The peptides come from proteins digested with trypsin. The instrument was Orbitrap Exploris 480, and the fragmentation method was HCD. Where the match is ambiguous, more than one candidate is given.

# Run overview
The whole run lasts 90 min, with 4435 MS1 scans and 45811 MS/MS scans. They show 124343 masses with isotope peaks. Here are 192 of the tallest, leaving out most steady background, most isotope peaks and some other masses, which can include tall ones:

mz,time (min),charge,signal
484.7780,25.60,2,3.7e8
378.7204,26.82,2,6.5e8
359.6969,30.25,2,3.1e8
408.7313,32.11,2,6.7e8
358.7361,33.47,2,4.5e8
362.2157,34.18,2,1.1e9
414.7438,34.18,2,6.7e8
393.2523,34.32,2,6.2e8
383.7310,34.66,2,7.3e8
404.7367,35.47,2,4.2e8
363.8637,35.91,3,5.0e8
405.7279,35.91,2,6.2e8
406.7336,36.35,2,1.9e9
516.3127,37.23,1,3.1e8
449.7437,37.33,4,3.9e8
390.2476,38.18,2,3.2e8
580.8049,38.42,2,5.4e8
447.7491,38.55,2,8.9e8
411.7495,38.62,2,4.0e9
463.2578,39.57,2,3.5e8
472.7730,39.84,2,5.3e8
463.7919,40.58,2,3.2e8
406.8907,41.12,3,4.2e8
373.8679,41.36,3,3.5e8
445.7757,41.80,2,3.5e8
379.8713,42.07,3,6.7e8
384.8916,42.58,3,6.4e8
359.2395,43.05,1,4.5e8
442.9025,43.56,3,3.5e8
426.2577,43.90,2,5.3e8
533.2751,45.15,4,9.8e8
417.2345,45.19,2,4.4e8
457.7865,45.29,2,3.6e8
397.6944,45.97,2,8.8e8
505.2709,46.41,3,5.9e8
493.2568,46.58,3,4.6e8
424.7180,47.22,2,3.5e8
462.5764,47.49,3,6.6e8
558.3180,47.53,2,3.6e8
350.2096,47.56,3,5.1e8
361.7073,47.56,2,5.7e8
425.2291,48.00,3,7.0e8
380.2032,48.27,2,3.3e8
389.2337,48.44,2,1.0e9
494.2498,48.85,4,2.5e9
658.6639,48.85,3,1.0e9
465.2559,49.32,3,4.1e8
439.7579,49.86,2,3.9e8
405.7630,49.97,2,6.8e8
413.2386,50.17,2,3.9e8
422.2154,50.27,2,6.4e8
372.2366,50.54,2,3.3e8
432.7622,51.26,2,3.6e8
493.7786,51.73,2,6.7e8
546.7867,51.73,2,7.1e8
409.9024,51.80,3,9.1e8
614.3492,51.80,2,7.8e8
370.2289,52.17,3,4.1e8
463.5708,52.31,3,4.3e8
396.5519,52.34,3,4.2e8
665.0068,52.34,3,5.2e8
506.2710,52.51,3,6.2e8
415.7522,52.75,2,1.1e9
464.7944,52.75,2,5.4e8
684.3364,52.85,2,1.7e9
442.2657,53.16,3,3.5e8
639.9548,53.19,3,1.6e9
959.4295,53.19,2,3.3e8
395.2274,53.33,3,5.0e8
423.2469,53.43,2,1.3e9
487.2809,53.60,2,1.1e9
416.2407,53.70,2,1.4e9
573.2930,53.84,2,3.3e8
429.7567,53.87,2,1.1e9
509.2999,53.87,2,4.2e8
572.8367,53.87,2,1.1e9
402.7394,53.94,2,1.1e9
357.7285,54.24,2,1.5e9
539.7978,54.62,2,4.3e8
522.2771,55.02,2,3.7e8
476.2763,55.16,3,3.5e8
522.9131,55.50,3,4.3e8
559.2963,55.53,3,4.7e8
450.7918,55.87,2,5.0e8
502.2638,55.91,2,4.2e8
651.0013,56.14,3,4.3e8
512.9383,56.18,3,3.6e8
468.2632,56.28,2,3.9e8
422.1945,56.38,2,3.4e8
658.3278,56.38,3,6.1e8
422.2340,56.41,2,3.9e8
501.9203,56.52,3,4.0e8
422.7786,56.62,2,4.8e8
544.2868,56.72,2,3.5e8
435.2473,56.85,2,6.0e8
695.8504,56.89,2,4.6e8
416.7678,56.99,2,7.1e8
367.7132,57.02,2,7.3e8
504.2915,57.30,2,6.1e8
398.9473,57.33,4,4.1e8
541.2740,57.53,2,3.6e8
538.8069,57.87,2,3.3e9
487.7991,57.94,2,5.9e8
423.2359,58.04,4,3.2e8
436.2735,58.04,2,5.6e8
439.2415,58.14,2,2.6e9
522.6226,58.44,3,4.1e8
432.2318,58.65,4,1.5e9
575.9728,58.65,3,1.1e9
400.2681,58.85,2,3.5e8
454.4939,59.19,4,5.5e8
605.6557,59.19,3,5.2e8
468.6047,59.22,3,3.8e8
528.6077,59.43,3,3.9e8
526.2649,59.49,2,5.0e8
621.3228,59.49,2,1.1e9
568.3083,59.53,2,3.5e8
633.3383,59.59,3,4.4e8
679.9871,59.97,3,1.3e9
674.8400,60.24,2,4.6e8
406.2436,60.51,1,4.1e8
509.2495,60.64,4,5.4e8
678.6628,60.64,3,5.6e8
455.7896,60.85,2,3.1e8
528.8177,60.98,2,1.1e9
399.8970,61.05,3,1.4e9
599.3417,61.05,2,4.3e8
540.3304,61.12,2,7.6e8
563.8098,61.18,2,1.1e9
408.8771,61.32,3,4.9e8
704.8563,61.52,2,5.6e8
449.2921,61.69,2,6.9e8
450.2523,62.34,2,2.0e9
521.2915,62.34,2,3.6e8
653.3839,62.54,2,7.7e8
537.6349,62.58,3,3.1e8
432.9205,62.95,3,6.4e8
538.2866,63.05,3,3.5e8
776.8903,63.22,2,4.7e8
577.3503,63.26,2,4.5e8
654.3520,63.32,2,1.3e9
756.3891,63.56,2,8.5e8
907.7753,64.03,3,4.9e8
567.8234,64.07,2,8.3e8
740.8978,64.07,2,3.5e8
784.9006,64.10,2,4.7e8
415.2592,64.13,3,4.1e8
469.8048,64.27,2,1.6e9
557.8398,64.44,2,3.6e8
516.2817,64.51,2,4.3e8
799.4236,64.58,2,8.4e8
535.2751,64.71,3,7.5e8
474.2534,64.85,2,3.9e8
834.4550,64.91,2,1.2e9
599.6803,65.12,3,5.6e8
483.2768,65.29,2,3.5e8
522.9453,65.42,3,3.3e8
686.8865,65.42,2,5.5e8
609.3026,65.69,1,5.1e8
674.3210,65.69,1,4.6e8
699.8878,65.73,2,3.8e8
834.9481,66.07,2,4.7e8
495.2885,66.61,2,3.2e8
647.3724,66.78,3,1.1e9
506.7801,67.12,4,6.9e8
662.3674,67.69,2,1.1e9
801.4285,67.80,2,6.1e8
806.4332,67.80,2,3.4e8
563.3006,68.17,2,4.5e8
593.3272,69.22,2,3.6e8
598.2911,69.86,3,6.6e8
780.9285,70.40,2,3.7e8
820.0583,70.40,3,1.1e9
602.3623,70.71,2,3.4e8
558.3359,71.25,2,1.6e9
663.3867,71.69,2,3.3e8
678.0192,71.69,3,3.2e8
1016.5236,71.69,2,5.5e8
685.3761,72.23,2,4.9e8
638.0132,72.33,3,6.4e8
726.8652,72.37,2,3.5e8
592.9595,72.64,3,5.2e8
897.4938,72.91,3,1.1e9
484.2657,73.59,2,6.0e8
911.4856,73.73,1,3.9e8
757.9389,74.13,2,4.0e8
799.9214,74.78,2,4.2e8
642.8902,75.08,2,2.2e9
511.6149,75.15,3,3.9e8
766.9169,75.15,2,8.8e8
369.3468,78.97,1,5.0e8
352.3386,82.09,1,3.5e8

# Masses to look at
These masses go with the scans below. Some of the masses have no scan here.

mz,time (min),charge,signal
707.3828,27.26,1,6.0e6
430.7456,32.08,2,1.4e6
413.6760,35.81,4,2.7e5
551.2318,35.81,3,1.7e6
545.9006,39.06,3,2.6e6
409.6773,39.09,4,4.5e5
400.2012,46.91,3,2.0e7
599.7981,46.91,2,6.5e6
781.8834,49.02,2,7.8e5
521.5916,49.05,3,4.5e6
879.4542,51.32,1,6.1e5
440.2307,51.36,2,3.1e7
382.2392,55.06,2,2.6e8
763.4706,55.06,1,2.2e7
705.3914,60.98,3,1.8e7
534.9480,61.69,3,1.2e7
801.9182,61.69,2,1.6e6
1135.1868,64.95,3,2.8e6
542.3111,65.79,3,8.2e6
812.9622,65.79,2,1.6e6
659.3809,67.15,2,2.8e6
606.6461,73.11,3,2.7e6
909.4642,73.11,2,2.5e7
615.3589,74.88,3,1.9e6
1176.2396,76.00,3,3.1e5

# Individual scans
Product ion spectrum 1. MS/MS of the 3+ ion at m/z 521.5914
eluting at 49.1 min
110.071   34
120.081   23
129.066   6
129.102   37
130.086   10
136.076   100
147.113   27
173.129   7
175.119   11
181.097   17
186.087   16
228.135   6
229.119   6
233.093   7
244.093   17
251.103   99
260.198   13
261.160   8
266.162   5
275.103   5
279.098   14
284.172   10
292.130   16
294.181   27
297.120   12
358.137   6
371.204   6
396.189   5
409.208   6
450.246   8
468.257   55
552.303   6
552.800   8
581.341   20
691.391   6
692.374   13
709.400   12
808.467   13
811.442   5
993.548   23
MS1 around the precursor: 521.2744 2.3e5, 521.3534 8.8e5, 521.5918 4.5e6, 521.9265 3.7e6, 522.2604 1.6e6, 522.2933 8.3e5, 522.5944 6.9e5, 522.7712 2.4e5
Peptide matches:
* DYYQGQVQLPSHK (prob. 99%)
Interpreted peaks: 147.113: y1; 284.172: y2; 371.204: y3; 468.257: y4; 581.341: y5; 709.400: y6; 808.467: y7; 993.548: y9; 279.098: b2; 129.102: y1-H2O; 130.086: y1-NH3; 266.162: y2-H2O; 450.246: y4-H2O; 691.391: y6-H2O; 692.374: y6-NH3; 552.303: y10-H2O++; 251.103: a2; 186.087: internal QG; 228.135: internal QV; 292.130: internal YQ; 110.071: imm. H; 136.076: imm. Y; 552.800: y10-H2O++ M+1

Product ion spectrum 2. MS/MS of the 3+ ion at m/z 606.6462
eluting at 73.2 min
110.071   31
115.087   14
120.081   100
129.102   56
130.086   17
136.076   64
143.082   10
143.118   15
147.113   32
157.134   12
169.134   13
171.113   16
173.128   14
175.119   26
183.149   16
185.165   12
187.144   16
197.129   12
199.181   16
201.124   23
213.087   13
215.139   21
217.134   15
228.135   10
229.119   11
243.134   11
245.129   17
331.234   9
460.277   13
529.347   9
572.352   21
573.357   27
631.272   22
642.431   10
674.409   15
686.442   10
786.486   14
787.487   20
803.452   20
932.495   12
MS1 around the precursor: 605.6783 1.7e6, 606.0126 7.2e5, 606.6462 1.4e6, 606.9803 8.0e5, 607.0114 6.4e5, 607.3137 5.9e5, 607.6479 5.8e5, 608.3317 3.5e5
Peptide matches:
* AAPFVGDDLEETIEALK (prob. 99%)
Interpreted peaks: 147.113: y1; 331.234: y3; 460.277: y4; 573.357: y5; 674.409: y6; 803.452: y7; 932.495: y8; 143.082: b2; 129.102: y1-H2O; 130.086: y1-NH3; 115.087: a2; 631.272: internal PFVGDD; 120.081: imm. F

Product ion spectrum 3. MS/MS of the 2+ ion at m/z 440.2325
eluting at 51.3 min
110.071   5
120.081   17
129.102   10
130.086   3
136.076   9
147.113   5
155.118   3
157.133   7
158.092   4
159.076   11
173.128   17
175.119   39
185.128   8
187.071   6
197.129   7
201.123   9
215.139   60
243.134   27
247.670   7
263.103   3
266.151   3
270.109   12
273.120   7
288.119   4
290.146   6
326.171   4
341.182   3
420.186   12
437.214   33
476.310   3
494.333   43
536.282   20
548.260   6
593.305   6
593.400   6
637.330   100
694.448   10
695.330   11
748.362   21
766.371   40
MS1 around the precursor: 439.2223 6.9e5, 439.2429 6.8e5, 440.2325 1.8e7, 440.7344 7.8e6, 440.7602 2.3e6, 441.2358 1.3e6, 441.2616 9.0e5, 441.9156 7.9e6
Peptide matches:
* LETVFDR (prob. 99%)
Interpreted peaks: 175.119: y1; 290.146: y2; 437.214: y3; 536.282: y4; 637.330: y5; 766.371: y6; 243.134: b2; 158.092: y1-NH3; 273.120: y2-NH3; 420.186: y3-NH3; 748.362: y6-H2O; 326.171: b3-H2O; 215.139: a2; 173.128: internal TV-CO; 201.123: internal TV; 263.103: internal FD; 120.081: imm. F

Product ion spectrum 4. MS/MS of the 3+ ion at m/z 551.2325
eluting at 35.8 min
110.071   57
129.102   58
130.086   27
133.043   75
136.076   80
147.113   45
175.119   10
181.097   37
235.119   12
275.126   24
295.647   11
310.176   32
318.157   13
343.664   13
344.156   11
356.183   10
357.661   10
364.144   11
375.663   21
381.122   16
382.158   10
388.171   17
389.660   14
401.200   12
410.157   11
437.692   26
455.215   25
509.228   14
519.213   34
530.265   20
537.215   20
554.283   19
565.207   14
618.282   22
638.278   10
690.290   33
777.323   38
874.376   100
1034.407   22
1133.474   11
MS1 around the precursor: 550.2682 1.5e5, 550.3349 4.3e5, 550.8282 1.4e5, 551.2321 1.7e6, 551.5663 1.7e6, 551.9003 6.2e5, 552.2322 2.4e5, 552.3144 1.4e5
Peptide matches:
* M(ox)PHHVC(cam)PSC(cam)GYYK (prob. 99%)
Interpreted peaks: 147.113: y1; 310.176: y2; 530.265: y4; 690.290: y5; 777.323: y6; 874.376: y7; 437.692: y7++; 1034.407: y8; 1133.474: y9; 382.158: b3; 519.213: b4; 618.282: b5; 389.660: b6++; 129.102: y1-H2O; 130.086: y1-NH3; 181.097: b2-CH4SO; 318.157: b3-CH4SO; 364.144: b3-H2O; 455.215: b4-CH4SO; 554.283: b5-CH4SO; 235.119: internal PH; 275.126: internal HH; 381.122: internal C(cam)GY; 565.207: internal PSC(cam)GY; 110.071: imm. H; 133.043: imm. C(cam); 136.076: imm. Y

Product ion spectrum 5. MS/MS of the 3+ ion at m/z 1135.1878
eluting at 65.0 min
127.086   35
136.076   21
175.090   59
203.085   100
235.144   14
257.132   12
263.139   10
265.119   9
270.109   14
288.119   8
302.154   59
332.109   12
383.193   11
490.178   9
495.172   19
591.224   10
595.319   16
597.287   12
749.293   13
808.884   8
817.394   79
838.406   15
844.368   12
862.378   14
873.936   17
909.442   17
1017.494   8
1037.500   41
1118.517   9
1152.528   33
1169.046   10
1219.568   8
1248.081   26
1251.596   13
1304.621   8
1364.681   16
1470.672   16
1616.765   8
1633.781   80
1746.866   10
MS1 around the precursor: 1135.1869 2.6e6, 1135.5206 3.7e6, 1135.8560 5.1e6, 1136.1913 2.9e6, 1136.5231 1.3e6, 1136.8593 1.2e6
Peptide matches:
* AMVYTDDLGTTSDTADIPGDLVDQANEYREK (prob. 99%)
Interpreted peaks: 595.319: y4; 838.406: y6; 909.442: y7; 1037.500: y8; 1152.528: y9; 1251.596: y10; 1364.681: y11; 1633.781: y14; 817.394: y14++; 1746.866: y15; 873.936: y15++; 1017.494: y18++; 1118.517: y20++; 1169.046: y21++; 1219.568: y22++; 1248.081: y23++; 1304.621: y24++; 203.085: b2; 302.154: b3; 1616.765: y14-NH3; 808.884: y14-NH3++; 175.090: a2; 235.144: internal VY-CO; 263.139: internal VY; 265.119: internal YT; 270.109: internal PGD; 288.119: internal DTA; 332.109: internal TDD; 383.193: internal DIPG; 495.172: internal YTDD; 597.287: internal PGDLVD; 136.076: imm. Y

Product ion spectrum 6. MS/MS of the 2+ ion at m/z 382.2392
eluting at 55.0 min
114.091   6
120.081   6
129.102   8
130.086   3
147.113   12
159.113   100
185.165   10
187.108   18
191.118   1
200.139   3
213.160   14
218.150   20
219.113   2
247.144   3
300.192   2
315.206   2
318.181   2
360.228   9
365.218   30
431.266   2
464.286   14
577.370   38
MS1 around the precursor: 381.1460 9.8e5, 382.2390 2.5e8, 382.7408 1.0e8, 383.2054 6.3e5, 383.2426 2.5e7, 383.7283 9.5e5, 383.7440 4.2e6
Peptide matches:
* SVLVFAK (prob. 98%)
Interpreted peaks: 147.113: y1; 218.150: y2; 365.218: y3; 464.286: y4; 577.370: y5; 187.108: b2; 300.192: b3; 129.102: y1-H2O; 130.086: y1-NH3; 200.139: y2-H2O; 159.113: a2; 185.165: internal VL-CO; 191.118: internal FA-CO; 213.160: internal VL; 219.113: internal FA; 247.144: internal VF; 318.181: internal VFA; 360.228: internal LVF; 431.266: internal LVFA; 120.081: imm. F

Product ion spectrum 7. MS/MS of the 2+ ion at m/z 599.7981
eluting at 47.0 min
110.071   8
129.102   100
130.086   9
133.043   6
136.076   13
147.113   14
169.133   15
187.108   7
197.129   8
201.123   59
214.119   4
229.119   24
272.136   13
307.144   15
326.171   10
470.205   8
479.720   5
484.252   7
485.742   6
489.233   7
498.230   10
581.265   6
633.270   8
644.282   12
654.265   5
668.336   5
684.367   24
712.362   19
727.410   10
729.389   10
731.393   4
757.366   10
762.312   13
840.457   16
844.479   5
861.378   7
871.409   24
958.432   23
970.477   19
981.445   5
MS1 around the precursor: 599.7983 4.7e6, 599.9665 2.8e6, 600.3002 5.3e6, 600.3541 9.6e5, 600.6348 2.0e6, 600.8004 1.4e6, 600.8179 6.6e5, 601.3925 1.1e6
Peptide matches:
* DIVNLC(cam)HEAK (prob. 99%)
Interpreted peaks: 147.113: y1; 484.252: y4; 644.282: y5; 757.366: y6; 871.409: y7; 970.477: y8; 485.742: y8++; 229.119: b2; 981.445: b8; 129.102: y1-H2O; 130.086: y1-NH3; 201.123: a2; 110.071: imm. H; 133.043: imm. C(cam)

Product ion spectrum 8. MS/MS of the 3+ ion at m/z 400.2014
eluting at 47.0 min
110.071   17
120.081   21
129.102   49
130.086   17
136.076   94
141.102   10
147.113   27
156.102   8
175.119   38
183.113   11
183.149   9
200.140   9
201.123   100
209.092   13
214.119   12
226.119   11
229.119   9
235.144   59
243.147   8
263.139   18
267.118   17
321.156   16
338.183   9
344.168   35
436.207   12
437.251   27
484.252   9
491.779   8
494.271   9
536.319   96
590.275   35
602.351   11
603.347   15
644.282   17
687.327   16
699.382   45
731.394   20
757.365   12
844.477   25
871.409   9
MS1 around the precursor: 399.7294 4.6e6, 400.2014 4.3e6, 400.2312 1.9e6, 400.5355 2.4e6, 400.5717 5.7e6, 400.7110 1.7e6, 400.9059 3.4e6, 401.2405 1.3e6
The same neutral mass as scan 7, in a different charge state and at about the same time. Shared peaks include that scan's b2, y1, y4, y5, y6 and y7.
Peptide matches:
* DIVNLC(cam)HEAK (prob. 99%)
Interpreted peaks: 147.113: y1; 484.252: y4; 644.282: y5; 757.365: y6; 871.409: y7; 436.207: y7++; 229.119: b2; 129.102: y1-H2O; 130.086: y1-NH3; 200.140: y2-H2O; 201.123: a2; 110.071: imm. H

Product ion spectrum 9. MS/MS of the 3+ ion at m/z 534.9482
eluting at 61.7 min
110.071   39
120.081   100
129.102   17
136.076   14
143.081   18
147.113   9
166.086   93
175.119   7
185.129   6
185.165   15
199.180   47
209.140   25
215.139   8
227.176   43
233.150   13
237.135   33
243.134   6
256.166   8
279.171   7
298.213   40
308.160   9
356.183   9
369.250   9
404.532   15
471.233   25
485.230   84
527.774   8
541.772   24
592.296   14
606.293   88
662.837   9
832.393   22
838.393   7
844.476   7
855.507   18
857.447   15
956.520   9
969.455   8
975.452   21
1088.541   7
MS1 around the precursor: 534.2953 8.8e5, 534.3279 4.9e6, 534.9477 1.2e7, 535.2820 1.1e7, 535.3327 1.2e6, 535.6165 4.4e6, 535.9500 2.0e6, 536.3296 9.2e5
Peptide matches:
* HVHLSEEHIEILF (prob. 99%)
Interpreted peaks: 166.086: y1; 279.171: y2; 237.135: b2; 832.393: b7; 969.455: b8; 485.230: b8++; 541.772: b9++; 606.293: b10++; 662.837: b11++; 356.183: b3-H2O; 209.140: a2; 199.180: internal IL-CO; 215.139: internal IE-CO; 227.176: internal IL; 243.134: internal IE; 110.071: imm. H; 120.081: imm. F

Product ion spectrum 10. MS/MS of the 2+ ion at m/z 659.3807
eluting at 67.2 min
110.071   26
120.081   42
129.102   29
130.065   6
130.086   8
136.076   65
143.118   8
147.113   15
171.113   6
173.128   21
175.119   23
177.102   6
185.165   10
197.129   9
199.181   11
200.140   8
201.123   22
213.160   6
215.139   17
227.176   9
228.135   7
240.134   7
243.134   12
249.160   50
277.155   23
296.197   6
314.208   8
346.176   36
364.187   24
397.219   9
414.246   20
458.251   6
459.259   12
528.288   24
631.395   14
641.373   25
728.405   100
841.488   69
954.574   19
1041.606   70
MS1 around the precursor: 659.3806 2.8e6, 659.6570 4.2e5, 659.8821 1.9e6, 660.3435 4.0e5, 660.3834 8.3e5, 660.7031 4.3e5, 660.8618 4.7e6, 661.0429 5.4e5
Peptide matches:
* LYSLLSLNPAAR (prob. 99%)
Interpreted peaks: 175.119: y1; 414.246: y4; 528.288: y5; 641.373: y6; 728.405: y7; 841.488: y8; 954.574: y9; 1041.606: y10; 277.155: b2; 364.187: b3; 397.219: y4-NH3; 346.176: b3-H2O; 459.259: b4-H2O; 249.160: a2; 173.128: internal SL-CO; 199.181: internal LL-CO; 200.140: internal LN-CO; 201.123: internal SL; 227.176: internal LL; 228.135: internal LN; 240.134: internal PAA; 296.197: internal SLL-H2O; 314.208: internal SLL; 136.076: imm. Y

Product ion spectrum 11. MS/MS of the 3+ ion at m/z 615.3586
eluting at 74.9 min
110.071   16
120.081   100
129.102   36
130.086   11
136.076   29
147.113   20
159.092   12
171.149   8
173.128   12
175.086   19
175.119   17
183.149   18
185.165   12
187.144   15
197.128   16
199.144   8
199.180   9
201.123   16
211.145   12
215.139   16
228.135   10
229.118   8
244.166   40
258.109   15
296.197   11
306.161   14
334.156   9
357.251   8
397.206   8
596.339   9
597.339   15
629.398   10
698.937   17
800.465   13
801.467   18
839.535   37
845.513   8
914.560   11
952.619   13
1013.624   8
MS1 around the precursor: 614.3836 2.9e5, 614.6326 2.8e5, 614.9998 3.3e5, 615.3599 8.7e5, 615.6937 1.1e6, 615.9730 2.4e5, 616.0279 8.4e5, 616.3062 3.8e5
Peptide matches:
* FWNPPHIIPLVELIR (prob. 90%)
Interpreted peaks: 175.119: y1; 629.398: y5; 839.535: y7; 952.619: y8; 698.937: y12++; 334.156: b2; 306.161: a2; 110.071: imm. H; 120.081: imm. F; 159.092: imm. W

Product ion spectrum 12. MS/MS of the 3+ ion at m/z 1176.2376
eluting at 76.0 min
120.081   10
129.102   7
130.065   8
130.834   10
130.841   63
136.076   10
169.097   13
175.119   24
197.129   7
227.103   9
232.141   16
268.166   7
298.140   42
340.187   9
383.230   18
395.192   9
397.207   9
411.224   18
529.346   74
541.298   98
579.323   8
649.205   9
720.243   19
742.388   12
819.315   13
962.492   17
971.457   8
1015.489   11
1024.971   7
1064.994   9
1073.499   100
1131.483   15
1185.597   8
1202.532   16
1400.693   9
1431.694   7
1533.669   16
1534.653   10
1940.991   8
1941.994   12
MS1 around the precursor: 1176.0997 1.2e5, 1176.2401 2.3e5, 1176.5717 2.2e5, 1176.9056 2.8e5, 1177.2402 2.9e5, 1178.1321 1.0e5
Peptide matches:
* GANLAEMTNIGLPVPPGFTITTEAC(cam)NDYYALGR (prob. 90%)
Interpreted peaks: 175.119: y1; 232.141: y2; 579.323: y5; 742.388: y6; 971.457: y8; 1131.483: y9; 1202.532: y10; 1533.669: y13; 1024.971: y18++; 1073.499: y19++; 1015.489: b10; 1185.597: b12; 1064.994: y19-NH3++; 268.166: internal GLP; 120.081: imm. F; 136.076: imm. Y

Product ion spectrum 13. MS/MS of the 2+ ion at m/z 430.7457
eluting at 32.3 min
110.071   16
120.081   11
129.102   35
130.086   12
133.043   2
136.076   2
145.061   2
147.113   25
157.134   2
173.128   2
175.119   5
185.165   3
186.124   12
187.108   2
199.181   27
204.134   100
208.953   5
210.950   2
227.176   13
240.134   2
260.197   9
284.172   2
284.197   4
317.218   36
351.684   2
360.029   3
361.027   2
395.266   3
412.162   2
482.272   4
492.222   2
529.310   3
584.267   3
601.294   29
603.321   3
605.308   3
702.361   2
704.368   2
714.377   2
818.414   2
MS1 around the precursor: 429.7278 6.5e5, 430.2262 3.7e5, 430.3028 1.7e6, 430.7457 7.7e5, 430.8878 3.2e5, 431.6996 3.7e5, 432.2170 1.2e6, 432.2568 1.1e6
Peptide matches: unidentified

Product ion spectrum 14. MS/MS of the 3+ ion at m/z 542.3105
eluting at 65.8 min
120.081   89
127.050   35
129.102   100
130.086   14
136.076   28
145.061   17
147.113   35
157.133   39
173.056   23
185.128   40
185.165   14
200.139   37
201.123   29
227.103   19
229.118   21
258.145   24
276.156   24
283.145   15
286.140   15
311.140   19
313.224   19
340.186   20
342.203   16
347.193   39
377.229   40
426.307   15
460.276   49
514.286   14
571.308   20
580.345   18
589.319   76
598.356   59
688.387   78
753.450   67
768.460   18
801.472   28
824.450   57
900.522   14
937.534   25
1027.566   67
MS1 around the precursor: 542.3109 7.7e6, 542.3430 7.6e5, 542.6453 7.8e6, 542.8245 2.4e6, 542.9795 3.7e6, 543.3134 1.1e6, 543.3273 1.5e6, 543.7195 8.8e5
Peptide matches:
* GDIAKLPEIVELAEK (prob. 99%)
Interpreted peaks: 147.113: y1; 276.156: y2; 347.193: y3; 460.276: y4; 589.319: y5; 688.387: y6; 801.472: y7; 1027.566: y9; 514.286: y9++; 173.056: b2; 286.140: b3; 598.356: b6; 824.450: b8; 937.534: b9; 129.102: y1-H2O; 130.086: y1-NH3; 571.308: y5-H2O; 580.345: b6-H2O; 145.061: a2; 258.145: a3; 157.133: internal IA-CO; 185.128: internal IA; 200.139: internal AK; 201.123: internal DI-CO; 227.103: internal PE; 229.118: internal DI; 313.224: internal IAK; 340.186: internal LPE; 342.203: internal EIV; 426.307: internal IAKL

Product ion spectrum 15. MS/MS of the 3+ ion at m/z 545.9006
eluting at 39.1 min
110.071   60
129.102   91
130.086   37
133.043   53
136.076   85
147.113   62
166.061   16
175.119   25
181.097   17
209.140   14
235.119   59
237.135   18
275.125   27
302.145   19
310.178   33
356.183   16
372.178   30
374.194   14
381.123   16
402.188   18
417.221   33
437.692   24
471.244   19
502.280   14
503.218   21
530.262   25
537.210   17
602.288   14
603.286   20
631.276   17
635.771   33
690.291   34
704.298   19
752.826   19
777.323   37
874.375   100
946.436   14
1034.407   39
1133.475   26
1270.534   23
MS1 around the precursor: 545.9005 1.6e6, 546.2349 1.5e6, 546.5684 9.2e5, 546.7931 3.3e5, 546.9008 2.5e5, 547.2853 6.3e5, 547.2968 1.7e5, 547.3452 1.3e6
Relative to scan 4, the neutral mass is about 16.00 Da lighter. Shared peaks include that scan's y2, y4, y5, y6, y7, y7++, y8 and y9. Moved by the same mass: that scan's b4 to 503.218, b5 to 602.288.
Peptide matches:
* MPHHVC(cam)PSC(cam)GYYK (prob. 99%)
Interpreted peaks: 147.113: y1; 310.178: y2; 530.262: y4; 690.291: y5; 777.323: y6; 874.375: y7; 437.692: y7++; 1034.407: y8; 1133.475: y9; 1270.534: y10; 635.771: y10++; 704.298: y11++; 752.826: y12++; 503.218: b4; 602.288: b5; 129.102: y1-H2O; 130.086: y1-NH3; 209.140: internal HV-CO; 235.119: internal PH; 237.135: internal HV; 275.125: internal HH; 372.178: internal PHH; 374.194: internal HHV; 381.123: internal C(cam)GY; 471.244: internal PHHV; 631.276: internal PHHVC(cam); 110.071: imm. H; 133.043: imm. C(cam); 136.076: imm. Y

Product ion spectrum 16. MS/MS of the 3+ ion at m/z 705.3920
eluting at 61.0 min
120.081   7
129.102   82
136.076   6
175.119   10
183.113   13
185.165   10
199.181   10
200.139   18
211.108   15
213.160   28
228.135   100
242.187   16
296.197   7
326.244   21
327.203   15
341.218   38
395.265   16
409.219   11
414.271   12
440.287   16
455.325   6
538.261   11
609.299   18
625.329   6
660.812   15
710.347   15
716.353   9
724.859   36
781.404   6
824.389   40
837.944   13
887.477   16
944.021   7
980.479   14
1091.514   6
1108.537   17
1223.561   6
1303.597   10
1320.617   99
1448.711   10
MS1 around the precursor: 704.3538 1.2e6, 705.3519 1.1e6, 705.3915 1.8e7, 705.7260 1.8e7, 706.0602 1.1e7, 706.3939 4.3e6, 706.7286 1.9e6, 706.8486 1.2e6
Peptide matches:
* INLVLIKPDQGVNTAEAYR (prob. 99%)
Interpreted peaks: 175.119: y1; 409.219: y3; 538.261: y4; 609.299: y5; 710.347: y6; 824.389: y7; 980.479: y9; 1108.537: y10; 1223.561: y11; 1320.617: y12; 660.812: y12++; 1448.711: y13; 724.859: y13++; 781.404: y14++; 837.944: y15++; 887.477: y16++; 944.021: y17++; 228.135: b2; 341.218: b3; 440.287: b4; 1091.514: y10-NH3; 1303.597: y12-NH3; 716.353: y13-NH3++; 211.108: b2-NH3; 200.139: a2; 185.165: internal LV-CO; 213.160: internal LV; 242.187: internal IK; 326.244: internal LVL; 327.203: internal NLV; 136.076: imm. Y

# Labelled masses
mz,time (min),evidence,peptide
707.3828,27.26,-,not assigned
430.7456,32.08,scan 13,not assigned
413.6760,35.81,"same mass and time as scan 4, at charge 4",M(ox)PHHVC(cam)PSC(cam)GYYK
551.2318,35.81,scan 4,M(ox)PHHVC(cam)PSC(cam)GYYK
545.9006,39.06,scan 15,MPHHVC(cam)PSC(cam)GYYK
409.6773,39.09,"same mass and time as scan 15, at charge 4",MPHHVC(cam)PSC(cam)GYYK
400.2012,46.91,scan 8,DIVNLC(cam)HEAK
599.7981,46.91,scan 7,DIVNLC(cam)HEAK
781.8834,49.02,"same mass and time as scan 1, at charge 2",DYYQGQVQLPSHK
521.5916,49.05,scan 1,DYYQGQVQLPSHK
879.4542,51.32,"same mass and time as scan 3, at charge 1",LETVFDR
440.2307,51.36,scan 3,LETVFDR
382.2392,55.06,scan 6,SVLVFAK
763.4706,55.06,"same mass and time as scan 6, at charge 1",SVLVFAK
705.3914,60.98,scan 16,INLVLIKPDQGVNTAEAYR
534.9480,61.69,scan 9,HVHLSEEHIEILF
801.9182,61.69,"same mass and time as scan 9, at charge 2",HVHLSEEHIEILF
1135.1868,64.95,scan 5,AMVYTDDLGTTSDTADIPGDLVDQANEYREK
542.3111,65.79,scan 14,GDIAKLPEIVELAEK
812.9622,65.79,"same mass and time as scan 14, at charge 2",GDIAKLPEIVELAEK
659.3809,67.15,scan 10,LYSLLSLNPAAR
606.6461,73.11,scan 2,AAPFVGDDLEETIEALK
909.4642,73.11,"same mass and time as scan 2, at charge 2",AAPFVGDDLEETIEALK
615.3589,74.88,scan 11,FWNPPHIIPLVELIR
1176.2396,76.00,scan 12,GANLAEMTNIGLPVPPGFTITTEAC(cam)NDYYALGR